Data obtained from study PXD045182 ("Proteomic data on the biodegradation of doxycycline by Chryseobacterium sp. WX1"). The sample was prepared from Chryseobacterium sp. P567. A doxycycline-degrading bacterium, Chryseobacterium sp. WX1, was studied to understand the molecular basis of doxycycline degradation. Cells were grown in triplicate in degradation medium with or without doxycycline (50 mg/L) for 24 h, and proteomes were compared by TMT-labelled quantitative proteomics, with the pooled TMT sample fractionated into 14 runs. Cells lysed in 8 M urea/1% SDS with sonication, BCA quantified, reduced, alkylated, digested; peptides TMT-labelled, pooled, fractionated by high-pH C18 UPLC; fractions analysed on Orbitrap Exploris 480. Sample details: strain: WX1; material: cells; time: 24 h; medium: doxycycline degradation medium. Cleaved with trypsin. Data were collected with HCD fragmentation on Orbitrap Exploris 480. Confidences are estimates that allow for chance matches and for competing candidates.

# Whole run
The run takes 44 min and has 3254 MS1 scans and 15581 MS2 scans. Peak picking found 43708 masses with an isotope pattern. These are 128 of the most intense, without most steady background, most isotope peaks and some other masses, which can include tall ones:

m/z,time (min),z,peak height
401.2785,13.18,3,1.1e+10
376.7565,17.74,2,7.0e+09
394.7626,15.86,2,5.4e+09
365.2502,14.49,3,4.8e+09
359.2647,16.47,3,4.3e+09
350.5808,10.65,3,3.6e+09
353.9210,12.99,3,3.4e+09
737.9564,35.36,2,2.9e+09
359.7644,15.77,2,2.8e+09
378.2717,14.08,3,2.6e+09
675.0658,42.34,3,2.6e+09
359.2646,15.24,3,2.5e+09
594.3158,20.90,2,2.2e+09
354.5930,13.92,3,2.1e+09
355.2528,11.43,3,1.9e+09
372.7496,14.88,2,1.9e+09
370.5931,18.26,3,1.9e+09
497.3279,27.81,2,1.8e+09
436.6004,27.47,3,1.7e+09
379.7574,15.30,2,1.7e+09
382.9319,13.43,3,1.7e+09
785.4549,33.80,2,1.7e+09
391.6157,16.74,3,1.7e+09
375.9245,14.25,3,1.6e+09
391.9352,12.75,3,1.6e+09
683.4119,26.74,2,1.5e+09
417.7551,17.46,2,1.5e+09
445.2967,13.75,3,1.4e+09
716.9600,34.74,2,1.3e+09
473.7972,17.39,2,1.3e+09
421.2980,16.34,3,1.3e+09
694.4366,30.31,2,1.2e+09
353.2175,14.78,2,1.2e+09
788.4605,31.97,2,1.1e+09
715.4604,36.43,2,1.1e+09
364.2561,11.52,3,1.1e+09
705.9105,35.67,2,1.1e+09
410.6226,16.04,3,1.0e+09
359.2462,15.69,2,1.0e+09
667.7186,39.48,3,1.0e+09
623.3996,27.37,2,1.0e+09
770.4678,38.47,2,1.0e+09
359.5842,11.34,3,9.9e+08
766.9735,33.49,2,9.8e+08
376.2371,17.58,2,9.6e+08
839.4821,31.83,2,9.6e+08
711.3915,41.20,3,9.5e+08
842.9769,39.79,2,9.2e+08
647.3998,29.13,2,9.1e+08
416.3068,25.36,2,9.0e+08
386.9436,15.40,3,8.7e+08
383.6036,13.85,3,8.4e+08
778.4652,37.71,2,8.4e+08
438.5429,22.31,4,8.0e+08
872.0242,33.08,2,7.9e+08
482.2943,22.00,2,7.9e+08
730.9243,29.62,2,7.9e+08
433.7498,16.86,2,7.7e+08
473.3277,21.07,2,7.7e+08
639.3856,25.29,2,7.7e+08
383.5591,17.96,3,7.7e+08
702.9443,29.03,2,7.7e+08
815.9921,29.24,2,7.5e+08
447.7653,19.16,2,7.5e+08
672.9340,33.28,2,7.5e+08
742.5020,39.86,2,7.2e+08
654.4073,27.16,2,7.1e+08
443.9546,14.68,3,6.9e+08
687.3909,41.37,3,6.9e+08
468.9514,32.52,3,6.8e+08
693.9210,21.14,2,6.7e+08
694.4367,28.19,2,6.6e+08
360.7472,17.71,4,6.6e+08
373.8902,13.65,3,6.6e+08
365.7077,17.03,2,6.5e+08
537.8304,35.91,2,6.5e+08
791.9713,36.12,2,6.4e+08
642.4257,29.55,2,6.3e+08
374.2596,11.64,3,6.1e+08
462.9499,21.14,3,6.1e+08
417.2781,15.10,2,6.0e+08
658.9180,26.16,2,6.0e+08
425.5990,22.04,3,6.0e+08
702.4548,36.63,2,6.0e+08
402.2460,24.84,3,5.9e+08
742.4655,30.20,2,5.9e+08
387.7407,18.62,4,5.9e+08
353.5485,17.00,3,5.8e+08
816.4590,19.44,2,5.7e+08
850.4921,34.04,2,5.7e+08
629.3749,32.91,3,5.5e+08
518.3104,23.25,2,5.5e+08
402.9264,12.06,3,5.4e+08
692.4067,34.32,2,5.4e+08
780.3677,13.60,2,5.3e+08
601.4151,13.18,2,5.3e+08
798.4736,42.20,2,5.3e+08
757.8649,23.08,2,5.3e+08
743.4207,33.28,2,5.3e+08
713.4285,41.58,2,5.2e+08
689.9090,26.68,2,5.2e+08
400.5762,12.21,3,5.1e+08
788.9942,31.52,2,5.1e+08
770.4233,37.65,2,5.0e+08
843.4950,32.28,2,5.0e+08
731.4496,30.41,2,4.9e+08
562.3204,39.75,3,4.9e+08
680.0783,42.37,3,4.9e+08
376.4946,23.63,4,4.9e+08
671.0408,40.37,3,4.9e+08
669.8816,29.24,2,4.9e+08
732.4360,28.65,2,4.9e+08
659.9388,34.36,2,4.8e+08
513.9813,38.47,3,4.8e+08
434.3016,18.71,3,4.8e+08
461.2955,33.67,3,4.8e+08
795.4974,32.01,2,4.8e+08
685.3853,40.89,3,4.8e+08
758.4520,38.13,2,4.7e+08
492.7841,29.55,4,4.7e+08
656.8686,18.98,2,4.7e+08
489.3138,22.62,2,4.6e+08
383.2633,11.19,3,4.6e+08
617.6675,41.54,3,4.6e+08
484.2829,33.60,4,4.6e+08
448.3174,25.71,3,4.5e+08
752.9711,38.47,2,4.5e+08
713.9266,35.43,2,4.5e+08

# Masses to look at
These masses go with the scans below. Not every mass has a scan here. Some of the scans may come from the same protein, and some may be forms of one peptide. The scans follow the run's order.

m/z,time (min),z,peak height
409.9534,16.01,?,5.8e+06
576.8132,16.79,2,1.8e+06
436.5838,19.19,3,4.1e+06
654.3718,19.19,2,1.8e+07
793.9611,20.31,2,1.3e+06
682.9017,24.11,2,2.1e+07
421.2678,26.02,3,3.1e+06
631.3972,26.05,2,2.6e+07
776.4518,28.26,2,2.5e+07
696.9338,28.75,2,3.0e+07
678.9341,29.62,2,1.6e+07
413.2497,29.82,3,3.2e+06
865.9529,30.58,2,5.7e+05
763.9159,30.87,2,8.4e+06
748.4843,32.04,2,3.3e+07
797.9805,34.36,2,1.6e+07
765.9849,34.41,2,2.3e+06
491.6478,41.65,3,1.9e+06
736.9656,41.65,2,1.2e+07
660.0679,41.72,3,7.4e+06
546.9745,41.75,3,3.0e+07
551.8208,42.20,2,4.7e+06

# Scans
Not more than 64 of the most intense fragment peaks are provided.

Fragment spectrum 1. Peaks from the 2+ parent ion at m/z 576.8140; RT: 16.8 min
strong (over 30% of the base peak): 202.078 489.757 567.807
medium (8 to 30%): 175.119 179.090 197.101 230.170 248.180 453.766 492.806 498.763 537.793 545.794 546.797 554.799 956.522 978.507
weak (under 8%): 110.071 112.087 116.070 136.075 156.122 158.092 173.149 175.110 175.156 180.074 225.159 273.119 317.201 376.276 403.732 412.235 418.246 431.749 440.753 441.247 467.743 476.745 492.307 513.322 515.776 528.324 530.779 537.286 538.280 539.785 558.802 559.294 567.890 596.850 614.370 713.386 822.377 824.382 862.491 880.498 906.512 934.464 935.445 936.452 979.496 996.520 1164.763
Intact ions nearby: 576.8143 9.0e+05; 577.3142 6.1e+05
Top candidate: unassigned

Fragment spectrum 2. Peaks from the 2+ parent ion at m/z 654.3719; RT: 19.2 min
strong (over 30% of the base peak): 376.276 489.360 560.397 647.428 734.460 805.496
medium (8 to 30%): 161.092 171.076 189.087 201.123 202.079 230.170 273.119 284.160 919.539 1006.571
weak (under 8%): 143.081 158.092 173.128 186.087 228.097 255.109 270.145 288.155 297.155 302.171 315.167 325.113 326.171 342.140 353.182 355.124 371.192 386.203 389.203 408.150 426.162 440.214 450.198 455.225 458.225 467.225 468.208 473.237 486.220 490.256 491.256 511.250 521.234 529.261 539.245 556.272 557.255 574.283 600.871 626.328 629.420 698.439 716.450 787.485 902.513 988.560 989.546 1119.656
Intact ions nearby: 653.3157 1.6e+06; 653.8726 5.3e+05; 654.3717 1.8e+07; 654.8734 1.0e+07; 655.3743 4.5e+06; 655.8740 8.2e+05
Top candidate: TSLSNASSALK[TMT6plex] - 0.99
Peak identities: 158.092 (internal NA-CO); 161.092 (a2); 171.076 (b2-H2O); 173.128 (internal SL-CO); 186.087 (internal NA); 189.087 (b2); 201.123 (internal SL); 230.170 (whole tag); 255.109 (internal SNA-H2O); 270.145 (internal SLS-H2O); 273.119 (internal SNA); 284.160 (b3-H2O); 288.155 (internal SLS); 297.155 (internal LSN-H2O); 302.171 (b3); 315.167 (internal LSN); 371.192 (b4-H2O); 376.276 (y1); 386.203 (internal LSNA); 389.203 (b4); 486.220 (b5-NH3); 489.360 (y2); 556.272 (b6-H2O); 557.255 (b6-NH3); 560.397 (y3); 574.283 (b6); 629.420 (y4-H2O); 647.428 (y4); 716.450 (y5-H2O); 734.460 (y5); 787.485 (y6-H2O); 805.496 (y6); 902.513 (y7-NH3); 919.539 (y7); 988.560 (y8-H2O); 989.546 (y8-NH3); 1006.571 (y8); 1119.656 (y9)

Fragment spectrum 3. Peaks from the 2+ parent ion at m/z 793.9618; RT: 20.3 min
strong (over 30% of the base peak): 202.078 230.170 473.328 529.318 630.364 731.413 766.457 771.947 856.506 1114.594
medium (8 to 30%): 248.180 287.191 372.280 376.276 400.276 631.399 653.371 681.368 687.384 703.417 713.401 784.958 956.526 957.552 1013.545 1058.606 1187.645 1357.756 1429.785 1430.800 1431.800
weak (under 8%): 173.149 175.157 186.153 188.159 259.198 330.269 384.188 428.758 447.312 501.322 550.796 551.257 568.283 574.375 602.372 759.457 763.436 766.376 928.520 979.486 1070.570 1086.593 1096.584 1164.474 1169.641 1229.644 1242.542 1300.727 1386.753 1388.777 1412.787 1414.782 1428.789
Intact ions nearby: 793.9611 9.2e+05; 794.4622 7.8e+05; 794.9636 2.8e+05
Top candidate: [TMT6plex]-GLETTPQGTPK[TMT6plex] - 0.99
Peak identities: 230.170 (whole tag); 259.198 (a1); 287.191 (b1); 372.280 (a2); 376.276 (y1); 384.188 (internal TPQG); 400.276 (b2); 428.758 (y6++); 473.328 (y2); 501.322 (a3); 529.318 (b3); 574.375 (y3); 602.372 (a4); 630.364 (b4); 631.399 (y4); 703.417 (a5); 713.401 (b5-H2O); 731.413 (b5); 759.457 (y5); 784.958 (precursor-H2O++); 856.506 (y6); 956.526 (b7); 957.552 (y7); 1013.545 (b8); 1058.606 (y8); 1086.593 (a9); 1096.584 (b9-H2O); 1114.594 (b9); 1169.641 (y9-H2O); 1187.645 (y9); 1300.727 (y10)

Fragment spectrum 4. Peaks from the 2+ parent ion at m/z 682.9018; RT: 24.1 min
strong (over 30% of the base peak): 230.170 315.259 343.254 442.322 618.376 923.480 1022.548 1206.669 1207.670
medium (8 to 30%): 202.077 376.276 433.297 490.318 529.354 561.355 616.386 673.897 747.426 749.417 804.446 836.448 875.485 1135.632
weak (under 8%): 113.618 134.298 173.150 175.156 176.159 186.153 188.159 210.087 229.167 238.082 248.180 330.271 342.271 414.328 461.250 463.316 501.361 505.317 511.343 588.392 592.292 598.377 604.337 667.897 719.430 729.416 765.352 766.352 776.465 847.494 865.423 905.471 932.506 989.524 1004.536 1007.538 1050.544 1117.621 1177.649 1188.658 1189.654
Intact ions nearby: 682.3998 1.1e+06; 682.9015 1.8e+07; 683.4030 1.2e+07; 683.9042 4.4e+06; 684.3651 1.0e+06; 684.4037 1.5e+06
Top candidate: [TMT6plex]-IVSSMGAGGK[TMT6plex] - 0.50; or [TMT6plex]-LVSSMGAGGK[TMT6plex] - 0.50
The I/L forms fit the peaks equally well.
Peak identities, taking the likeliest candidate: 230.170 (whole tag); 315.259 (a1); 343.254 (b1); 376.276 (y1); 414.328 (a2); 433.297 (y2); 442.322 (b2); 490.318 (y3); 501.361 (a3); 511.343 (b3-H2O); 529.354 (b3); 561.355 (y4); 588.392 (a4); 598.377 (b4-H2O); 616.386 (b4); 618.376 (y5); 673.897 (precursor-H2O++); 719.430 (a5); 729.416 (b5-H2O); 747.426 (b5); 749.417 (y6); 804.446 (b6); 836.448 (y7); 847.494 (a7); 875.485 (b7); 905.471 (y8-H2O); 923.480 (y8); 932.506 (b8); 989.524 (b9); 1004.536 (y9-H2O); 1022.548 (y9)

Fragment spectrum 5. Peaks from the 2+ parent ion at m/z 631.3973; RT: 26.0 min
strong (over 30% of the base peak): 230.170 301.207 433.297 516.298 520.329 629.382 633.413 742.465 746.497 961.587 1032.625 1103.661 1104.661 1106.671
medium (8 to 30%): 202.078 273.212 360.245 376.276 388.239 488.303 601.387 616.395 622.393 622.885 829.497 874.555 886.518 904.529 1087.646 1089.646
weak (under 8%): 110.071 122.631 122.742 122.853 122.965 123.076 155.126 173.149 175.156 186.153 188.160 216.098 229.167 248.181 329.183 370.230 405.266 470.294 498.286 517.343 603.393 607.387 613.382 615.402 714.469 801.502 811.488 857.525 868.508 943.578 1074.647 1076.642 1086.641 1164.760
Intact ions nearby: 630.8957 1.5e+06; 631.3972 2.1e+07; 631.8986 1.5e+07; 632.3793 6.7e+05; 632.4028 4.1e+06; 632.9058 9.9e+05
Top candidate: [TMT6plex]-ASQLLSGK[TMT6plex] - 0.99
Peak identities: 216.098 (internal SQ); 230.170 (whole tag); 273.212 (a1); 301.207 (b1); 329.183 (internal SQL); 360.245 (a2); 370.230 (b2-H2O); 376.276 (y1); 388.239 (b2); 433.297 (y2); 488.303 (a3); 498.286 (b3-H2O); 516.298 (b3); 520.329 (y3); 601.387 (a4); 615.402 (y4-H2O); 622.393 (precursor-H2O++); 622.885 (precursor-NH3++); 629.382 (b4); 633.413 (y4); 714.469 (a5); 742.465 (b5); 746.497 (y5); 801.502 (a6); 811.488 (b6-H2O); 829.497 (b6); 857.525 (y6-NH3); 868.508 (b7-H2O); 874.555 (y6); 886.518 (b7); 943.578 (y7-H2O); 961.587 (y7)

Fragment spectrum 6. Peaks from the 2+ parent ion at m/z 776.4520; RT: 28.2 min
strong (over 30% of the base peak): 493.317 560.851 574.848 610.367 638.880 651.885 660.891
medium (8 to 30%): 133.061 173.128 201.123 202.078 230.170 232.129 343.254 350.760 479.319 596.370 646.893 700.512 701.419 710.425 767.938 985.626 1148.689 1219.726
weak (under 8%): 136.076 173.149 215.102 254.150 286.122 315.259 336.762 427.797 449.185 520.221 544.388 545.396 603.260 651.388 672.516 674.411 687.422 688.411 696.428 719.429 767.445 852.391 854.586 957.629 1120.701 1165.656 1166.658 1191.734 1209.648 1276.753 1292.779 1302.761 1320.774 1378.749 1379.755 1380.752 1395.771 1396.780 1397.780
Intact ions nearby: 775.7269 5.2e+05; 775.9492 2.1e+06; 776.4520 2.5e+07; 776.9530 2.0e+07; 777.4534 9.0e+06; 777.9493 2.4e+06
Top candidate: [TMT6plex]-LK[TMT6plex]PGMYATVN - 0.99
Peak identities: 133.061 (y1); 136.076 (immonium Y); 173.128 (internal TV-CO); 201.123 (internal TV); 215.102 (y2-NH3); 230.170 (whole tag); 232.129 (y2); 286.122 (internal PGM); 315.259 (a1); 343.254 (b1); 449.185 (internal PGMY); 493.317 (b5++); 520.221 (internal PGMYA); 574.848 (b6++); 610.367 (b7++); 651.885 (b8-H2O++); 660.891 (b8++); 672.516 (a2); 700.512 (b2); 701.419 (b9-H2O++); 710.425 (b9++); 767.445 (precursor-H2O++); 767.938 (precursor-NH3++); 852.391 (y8); 854.586 (b4); 957.629 (a5); 985.626 (b5); 1120.701 (a6); 1148.689 (b6); 1191.734 (a7); 1209.648 (y9); 1219.726 (b7); 1292.779 (a8); 1302.761 (b8-H2O); 1320.774 (b8)

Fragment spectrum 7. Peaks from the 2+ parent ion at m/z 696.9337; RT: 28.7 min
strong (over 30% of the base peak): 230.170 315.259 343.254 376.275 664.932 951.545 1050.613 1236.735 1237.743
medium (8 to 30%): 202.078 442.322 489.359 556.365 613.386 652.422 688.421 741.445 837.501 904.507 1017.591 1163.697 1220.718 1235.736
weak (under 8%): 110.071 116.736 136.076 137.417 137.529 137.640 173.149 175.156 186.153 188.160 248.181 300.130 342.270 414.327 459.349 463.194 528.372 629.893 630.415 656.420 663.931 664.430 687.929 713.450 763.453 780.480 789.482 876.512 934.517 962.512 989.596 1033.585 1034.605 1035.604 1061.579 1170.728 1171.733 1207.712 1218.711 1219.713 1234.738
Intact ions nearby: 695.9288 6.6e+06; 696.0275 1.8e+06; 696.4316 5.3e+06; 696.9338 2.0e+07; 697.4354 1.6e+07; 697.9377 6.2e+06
Top candidate: [TMT6plex]-IVNGQYLK[TMT6plex] - 0.99
Peak identities: 136.076 (immonium Y); 230.170 (whole tag); 300.130 (internal NGQ); 315.259 (a1); 343.254 (b1); 376.275 (y1); 414.327 (a2); 442.322 (b2); 463.194 (internal NGQY); 489.359 (y2); 528.372 (a3); 556.365 (b3); 613.386 (b4); 652.422 (y3); 687.929 (precursor-H2O++); 688.421 (precursor-NH3++); 713.450 (a5); 741.445 (b5); 763.453 (y4-NH3); 780.480 (y4); 837.501 (y5); 876.512 (a6); 904.507 (b6); 934.517 (y6-NH3); 951.545 (y6); 989.596 (a7); 1017.591 (b7); 1033.585 (y7-NH3); 1050.613 (y7)

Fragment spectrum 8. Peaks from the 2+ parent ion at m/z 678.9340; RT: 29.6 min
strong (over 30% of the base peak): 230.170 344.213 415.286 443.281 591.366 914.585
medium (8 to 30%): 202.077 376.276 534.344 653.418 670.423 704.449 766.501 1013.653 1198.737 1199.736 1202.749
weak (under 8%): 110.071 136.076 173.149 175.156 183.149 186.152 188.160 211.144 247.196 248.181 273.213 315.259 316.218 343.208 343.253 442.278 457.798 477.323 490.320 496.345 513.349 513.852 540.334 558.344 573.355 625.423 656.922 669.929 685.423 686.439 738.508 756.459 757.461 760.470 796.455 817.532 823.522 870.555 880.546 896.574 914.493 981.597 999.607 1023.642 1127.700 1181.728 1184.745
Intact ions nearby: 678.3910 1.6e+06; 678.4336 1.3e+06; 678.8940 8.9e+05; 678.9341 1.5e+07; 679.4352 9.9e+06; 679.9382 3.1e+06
Top candidate: [TMT6plex]-NVPIIGGTK[TMT6plex] - 0.99
Peak identities: 183.149 (internal PI-CO); 211.144 (internal PI); 230.170 (whole tag); 316.218 (a1); 344.213 (b1); 376.276 (y1); 415.286 (a2); 443.281 (b2); 457.798 (y7++); 477.323 (y2); 534.344 (y3); 540.334 (b3); 573.355 (y4-H2O); 591.366 (y4); 625.423 (a4); 653.418 (b4); 669.929 (precursor-H2O++); 670.423 (precursor-NH3++); 686.439 (y5-H2O); 704.449 (y5); 738.508 (a5); 766.501 (b5); 817.532 (y6); 823.522 (b6); 880.546 (b7); 896.574 (y7-H2O); 914.585 (y7); 981.597 (b8); 1013.653 (y8)

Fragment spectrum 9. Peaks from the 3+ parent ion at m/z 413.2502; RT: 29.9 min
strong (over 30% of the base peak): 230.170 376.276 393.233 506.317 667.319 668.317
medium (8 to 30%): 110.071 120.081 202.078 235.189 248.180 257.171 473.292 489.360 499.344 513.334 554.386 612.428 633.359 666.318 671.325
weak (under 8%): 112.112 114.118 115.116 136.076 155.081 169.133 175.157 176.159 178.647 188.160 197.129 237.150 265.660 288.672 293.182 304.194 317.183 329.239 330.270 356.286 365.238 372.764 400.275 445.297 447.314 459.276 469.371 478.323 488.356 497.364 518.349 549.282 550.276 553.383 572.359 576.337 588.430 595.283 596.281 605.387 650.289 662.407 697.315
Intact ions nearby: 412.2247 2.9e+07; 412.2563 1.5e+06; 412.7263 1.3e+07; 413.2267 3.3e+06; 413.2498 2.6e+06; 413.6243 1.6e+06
Top candidate: [TMT6plex]-YLVGMS[Dehydrated]K[TMT6plex] - 0.85
Peak identities: 136.076 (immonium Y); 230.170 (whole tag); 288.672 (y3++); 317.183 (y4++); 365.238 (a1); 376.276 (y1); 393.233 (b1); 445.297 (y2); 478.323 (a2); 506.317 (b2); 576.337 (y3); 605.387 (b3); 633.359 (y4); 662.407 (b4)

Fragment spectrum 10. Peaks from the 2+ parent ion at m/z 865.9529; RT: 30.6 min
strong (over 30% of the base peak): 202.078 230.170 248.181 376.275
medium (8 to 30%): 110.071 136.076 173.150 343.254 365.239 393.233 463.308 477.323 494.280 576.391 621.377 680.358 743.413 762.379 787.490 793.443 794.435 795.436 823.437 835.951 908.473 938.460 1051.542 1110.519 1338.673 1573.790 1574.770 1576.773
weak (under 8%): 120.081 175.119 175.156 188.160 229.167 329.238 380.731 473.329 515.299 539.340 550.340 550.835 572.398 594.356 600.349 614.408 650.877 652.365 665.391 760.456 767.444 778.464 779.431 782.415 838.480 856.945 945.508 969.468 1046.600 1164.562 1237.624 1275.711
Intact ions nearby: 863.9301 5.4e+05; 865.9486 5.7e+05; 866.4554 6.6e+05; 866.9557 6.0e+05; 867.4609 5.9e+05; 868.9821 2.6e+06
Top candidate: [TMT6plex]-YTWIDSN[Deamidated]ASSK[TMT6plex] - 0.98
Peak identities: 136.076 (immonium Y); 230.170 (whole tag); 365.239 (a1); 376.275 (y1); 393.233 (b1); 463.308 (y2); 494.280 (b2); 550.340 (y3); 621.377 (y4); 652.365 (a3); 680.358 (b3); 793.443 (b4); 823.437 (y6); 856.945 (precursor-H2O++); 908.473 (b5); 938.460 (y7); 1051.542 (y8); 1110.519 (b7); 1237.624 (y9); 1338.673 (y10)

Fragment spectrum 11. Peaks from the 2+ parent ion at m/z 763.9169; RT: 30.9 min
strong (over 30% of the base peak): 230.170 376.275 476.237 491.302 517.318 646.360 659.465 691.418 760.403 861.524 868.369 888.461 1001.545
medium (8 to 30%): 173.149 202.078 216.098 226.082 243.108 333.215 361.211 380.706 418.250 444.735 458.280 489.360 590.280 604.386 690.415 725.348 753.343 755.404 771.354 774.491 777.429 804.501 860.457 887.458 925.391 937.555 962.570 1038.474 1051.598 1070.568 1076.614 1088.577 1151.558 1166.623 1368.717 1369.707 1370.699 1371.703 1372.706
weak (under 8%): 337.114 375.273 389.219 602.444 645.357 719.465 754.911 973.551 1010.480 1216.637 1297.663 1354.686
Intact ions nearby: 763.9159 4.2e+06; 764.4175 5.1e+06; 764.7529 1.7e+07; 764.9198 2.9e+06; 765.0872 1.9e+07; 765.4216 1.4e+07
Top candidate: [TMT6plex]-MDNYN[Deamidated]GLLK[TMT6plex] - 0.99
Peak identities: 230.170 (whole tag); 333.215 (a1); 361.211 (b1); 376.275 (y1); 476.237 (b2); 489.360 (y2); 590.280 (b3); 602.444 (y3); 659.465 (y4); 725.348 (a4); 753.343 (b4); 754.911 (precursor-H2O++); 755.404 (precursor-NH3++); 774.491 (y5); 868.369 (b5); 925.391 (b6); 937.555 (y6); 1010.480 (a7); 1038.474 (b7); 1051.598 (y7); 1151.558 (b8); 1166.623 (y8)

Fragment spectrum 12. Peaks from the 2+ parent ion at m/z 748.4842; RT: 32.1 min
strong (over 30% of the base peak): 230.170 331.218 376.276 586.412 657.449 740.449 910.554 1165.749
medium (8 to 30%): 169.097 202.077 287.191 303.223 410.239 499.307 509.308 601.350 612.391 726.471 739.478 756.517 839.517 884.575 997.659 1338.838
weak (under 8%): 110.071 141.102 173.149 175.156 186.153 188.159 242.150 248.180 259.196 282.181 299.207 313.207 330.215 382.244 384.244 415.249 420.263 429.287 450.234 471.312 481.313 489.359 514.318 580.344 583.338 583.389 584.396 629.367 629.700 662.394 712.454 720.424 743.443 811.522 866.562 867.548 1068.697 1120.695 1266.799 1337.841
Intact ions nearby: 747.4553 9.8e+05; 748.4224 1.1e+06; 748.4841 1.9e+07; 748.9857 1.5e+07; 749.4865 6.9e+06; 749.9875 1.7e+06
Top candidate: [TMT6plex]-TPALQVAPIK[TMT6plex] - 0.99
Peak identities: 141.102 (internal PA-CO); 169.097 (internal PA); 230.170 (whole tag); 242.150 (internal LQ); 282.181 (internal PAL); 303.223 (a1); 331.218 (b1); 376.276 (y1); 410.239 (internal PALQ); 471.312 (a3); 489.359 (y2); 499.307 (b3); 509.308 (internal PALQV); 580.344 (internal PALQVA); 584.396 (a4); 586.412 (y3); 612.391 (b4); 657.449 (y4); 712.454 (a5); 739.478 (precursor-H2O++); 740.449 (b5); 756.517 (y5); 811.522 (a6); 839.517 (b6); 867.548 (y6-NH3); 884.575 (y6); 910.554 (b7); 997.659 (y7); 1068.697 (y8); 1120.695 (b9); 1165.749 (y9)

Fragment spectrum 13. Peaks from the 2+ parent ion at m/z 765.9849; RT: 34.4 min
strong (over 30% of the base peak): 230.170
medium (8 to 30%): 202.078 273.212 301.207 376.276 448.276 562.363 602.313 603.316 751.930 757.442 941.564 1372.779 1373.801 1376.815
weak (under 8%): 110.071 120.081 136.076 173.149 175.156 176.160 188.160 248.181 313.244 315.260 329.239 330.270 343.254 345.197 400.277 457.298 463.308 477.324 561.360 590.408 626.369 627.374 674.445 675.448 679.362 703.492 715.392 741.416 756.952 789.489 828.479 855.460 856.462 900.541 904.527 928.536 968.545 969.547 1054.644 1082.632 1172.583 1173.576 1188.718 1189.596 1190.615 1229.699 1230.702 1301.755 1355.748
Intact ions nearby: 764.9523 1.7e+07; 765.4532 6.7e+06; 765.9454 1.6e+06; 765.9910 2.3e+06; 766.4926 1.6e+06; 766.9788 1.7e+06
Top candidate: [TMT6plex]-LGGGSNILLTK[TMT6plex] - 0.99
Peak identities: 230.170 (whole tag); 315.260 (a1); 343.254 (b1); 376.276 (y1); 400.277 (b2); 457.298 (b3); 477.324 (y2); 590.408 (y3); 703.492 (y4); 715.392 (b6); 828.479 (b7); 941.564 (b8); 1054.644 (b9); 1188.718 (y10)

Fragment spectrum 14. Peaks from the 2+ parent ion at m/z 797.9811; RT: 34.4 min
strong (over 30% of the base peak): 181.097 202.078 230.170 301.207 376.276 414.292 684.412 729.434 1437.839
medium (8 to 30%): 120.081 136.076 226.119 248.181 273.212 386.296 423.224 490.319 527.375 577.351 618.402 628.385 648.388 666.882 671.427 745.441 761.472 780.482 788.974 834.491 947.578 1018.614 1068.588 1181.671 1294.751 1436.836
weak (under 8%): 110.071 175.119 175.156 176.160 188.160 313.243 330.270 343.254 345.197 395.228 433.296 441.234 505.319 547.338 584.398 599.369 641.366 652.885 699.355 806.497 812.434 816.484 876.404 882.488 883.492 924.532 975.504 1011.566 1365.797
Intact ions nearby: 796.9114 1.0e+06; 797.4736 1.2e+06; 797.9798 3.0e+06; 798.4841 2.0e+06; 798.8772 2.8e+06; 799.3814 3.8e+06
Top candidate: [TMT6plex]-ALLGSYIASNK[TMT6plex] - 0.99
Peak identities: 136.076 (immonium Y); 230.170 (whole tag); 273.212 (a1); 301.207 (b1); 376.276 (y1); 386.296 (a2); 414.292 (b2); 490.319 (y2); 527.375 (b3); 577.351 (y3); 584.398 (b4); 648.388 (y4); 671.427 (b5); 761.472 (y5); 788.974 (precursor-H2O++); 806.497 (a6); 816.484 (b6-H2O); 834.491 (b6); 924.532 (y6); 947.578 (b7); 1011.566 (y7); 1018.614 (b8); 1068.588 (y8); 1181.671 (y9); 1294.751 (y10)

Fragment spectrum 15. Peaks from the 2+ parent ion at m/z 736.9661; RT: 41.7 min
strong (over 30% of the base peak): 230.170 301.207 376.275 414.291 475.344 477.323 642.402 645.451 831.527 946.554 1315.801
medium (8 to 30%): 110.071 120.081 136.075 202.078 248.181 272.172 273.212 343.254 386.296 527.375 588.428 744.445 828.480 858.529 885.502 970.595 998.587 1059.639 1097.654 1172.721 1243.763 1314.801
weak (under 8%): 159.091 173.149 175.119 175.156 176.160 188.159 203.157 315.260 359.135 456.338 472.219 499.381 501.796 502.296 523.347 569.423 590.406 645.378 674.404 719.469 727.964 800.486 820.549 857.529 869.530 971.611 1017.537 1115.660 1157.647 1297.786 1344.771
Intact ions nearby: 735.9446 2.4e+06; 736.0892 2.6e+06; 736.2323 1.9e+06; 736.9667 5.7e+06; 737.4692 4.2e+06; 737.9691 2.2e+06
Top candidate: [TMT6plex]-ALIDWGIVK[TMT6plex] - 0.99
Peak identities: 159.091 (immonium W); 230.170 (whole tag); 273.212 (a1); 301.207 (b1); 359.135 (internal DWG); 376.275 (y1); 386.296 (a2); 414.291 (b2); 472.219 (internal IDWG); 475.344 (y2); 499.381 (a3); 527.375 (b3); 588.428 (y3); 642.402 (b4); 645.451 (y4); 727.964 (precursor-H2O++); 800.486 (a5); 828.480 (b5); 831.527 (y5); 885.502 (b6); 946.554 (y6); 970.595 (a7); 998.587 (b7); 1059.639 (y7); 1097.654 (b8); 1172.721 (y8)

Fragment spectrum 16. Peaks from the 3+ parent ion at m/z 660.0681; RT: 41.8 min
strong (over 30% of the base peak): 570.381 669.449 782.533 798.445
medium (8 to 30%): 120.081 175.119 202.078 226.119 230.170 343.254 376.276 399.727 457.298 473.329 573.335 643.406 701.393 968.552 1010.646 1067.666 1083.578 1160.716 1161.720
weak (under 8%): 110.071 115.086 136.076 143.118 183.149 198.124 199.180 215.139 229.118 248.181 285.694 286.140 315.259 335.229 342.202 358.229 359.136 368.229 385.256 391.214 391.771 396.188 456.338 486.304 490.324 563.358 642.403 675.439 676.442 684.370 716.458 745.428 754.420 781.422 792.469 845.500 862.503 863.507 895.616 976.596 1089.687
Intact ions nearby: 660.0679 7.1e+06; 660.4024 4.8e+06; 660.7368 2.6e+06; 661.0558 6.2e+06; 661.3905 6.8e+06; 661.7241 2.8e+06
Top candidate: [TMT6plex]-QVLVLIDGIPQSTPLR - 0.99
Peak identities: 175.119 (y1); 198.124 (internal PQ-CO); 226.119 (internal PQ); 229.118 (internal ID); 230.170 (whole tag); 286.140 (internal IDG); 342.202 (internal LID); 358.229 (b1); 368.229 (y3-NH3); 385.256 (y3); 391.214 (y7-NH3++); 399.727 (y7++); 457.298 (b2); 486.304 (y4); 570.381 (b3); 573.335 (y5); 669.449 (b4); 684.370 (y6-NH3); 701.393 (y6); 781.422 (y7-NH3); 782.533 (b5); 798.445 (y7); 895.616 (b6); 968.552 (y9); 1010.646 (b7); 1067.666 (b8); 1083.578 (y10)

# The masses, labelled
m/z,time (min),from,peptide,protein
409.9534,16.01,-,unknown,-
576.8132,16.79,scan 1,unknown,-
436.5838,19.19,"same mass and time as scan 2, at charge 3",TSLSNASSALK[TMT6plex],Efflux RND transporter periplasmic adaptor subunit (A0A411DK57)
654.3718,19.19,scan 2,TSLSNASSALK[TMT6plex],Efflux RND transporter periplasmic adaptor subunit (A0A411DK57)
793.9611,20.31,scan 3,[TMT6plex]-GLETTPQGTPK[TMT6plex],TonB-dependent receptor (A0AAD0Z0J5)
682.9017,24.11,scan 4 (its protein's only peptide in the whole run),[TMT6plex]-IVSSMGAGGK[TMT6plex] (I or L uncertain),tRNA threonylcarbamoyladenosine dehydratase (A0A411DP68) (rests on one peptide)
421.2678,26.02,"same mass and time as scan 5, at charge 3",[TMT6plex]-ASQLLSGK[TMT6plex],TonB-dependent receptor (A0AAD0Z0J5)
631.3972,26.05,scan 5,[TMT6plex]-ASQLLSGK[TMT6plex],TonB-dependent receptor (A0AAD0Z0J5)
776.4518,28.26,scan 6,[TMT6plex]-LK[TMT6plex]PGMYATVN,Efflux RND transporter periplasmic adaptor subunit (A0A411DK57)
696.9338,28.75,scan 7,[TMT6plex]-IVNGQYLK[TMT6plex],Efflux RND transporter periplasmic adaptor subunit (A0A411DK57)
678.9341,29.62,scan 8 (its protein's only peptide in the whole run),[TMT6plex]-NVPIIGGTK[TMT6plex],Cobalamin-binding protein (A0A411DQQ1) (rests on one peptide)
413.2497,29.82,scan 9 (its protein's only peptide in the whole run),[TMT6plex]-YLVGMS[Dehydrated]K[TMT6plex],Porin (A0AAD0YVI4) (rests on one peptide)
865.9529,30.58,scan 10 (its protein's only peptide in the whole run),[TMT6plex]-YTWIDSN[Deamidated]ASSK[TMT6plex],Uncharacterized protein (A0AAD0YW11) (rests on one peptide)
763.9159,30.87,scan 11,[TMT6plex]-MDNYN[Deamidated]GLLK[TMT6plex],TonB-dependent receptor (A0AAD0Z0J5)
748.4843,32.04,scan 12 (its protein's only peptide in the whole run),[TMT6plex]-TPALQVAPIK[TMT6plex],Vgr family protein (A0A411DN57) (rests on one peptide)
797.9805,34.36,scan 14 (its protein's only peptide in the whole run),[TMT6plex]-ALLGSYIASNK[TMT6plex],Uncharacterized protein (A0AAD0YS93) (rests on one peptide)
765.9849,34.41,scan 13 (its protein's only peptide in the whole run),[TMT6plex]-LGGGSNILLTK[TMT6plex],murB (rests on one peptide)
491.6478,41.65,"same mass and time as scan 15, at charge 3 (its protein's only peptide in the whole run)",[TMT6plex]-ALIDWGIVK[TMT6plex],HTH-type transcriptional regulator (A0A411DMC5) (rests on one peptide)
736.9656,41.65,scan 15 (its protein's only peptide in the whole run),[TMT6plex]-ALIDWGIVK[TMT6plex],HTH-type transcriptional regulator (A0A411DMC5) (rests on one peptide)
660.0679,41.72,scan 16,[TMT6plex]-QVLVLIDGIPQSTPLR,TonB-dependent receptor (A0AAD0Z0J5)
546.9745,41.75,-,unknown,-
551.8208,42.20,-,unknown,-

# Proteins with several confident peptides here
- Scans 2, 6 and 7: 3 peptides of Efflux RND transporter periplasmic adaptor subunit (EU348_05795, A0A411DK57, Chryseobacterium indologenes). These scans cover residues 161-171, 199-206 and 284-293 of its 366 residues.
- Scans 3, 5, 11 and 16: 4 peptides of TonB-dependent receptor (EG352_14390, A0AAD0Z0J5, Chryseobacterium indologenes). These scans cover residues 97-112, 182-189, 224-232 and 278-288 of its 704 residues.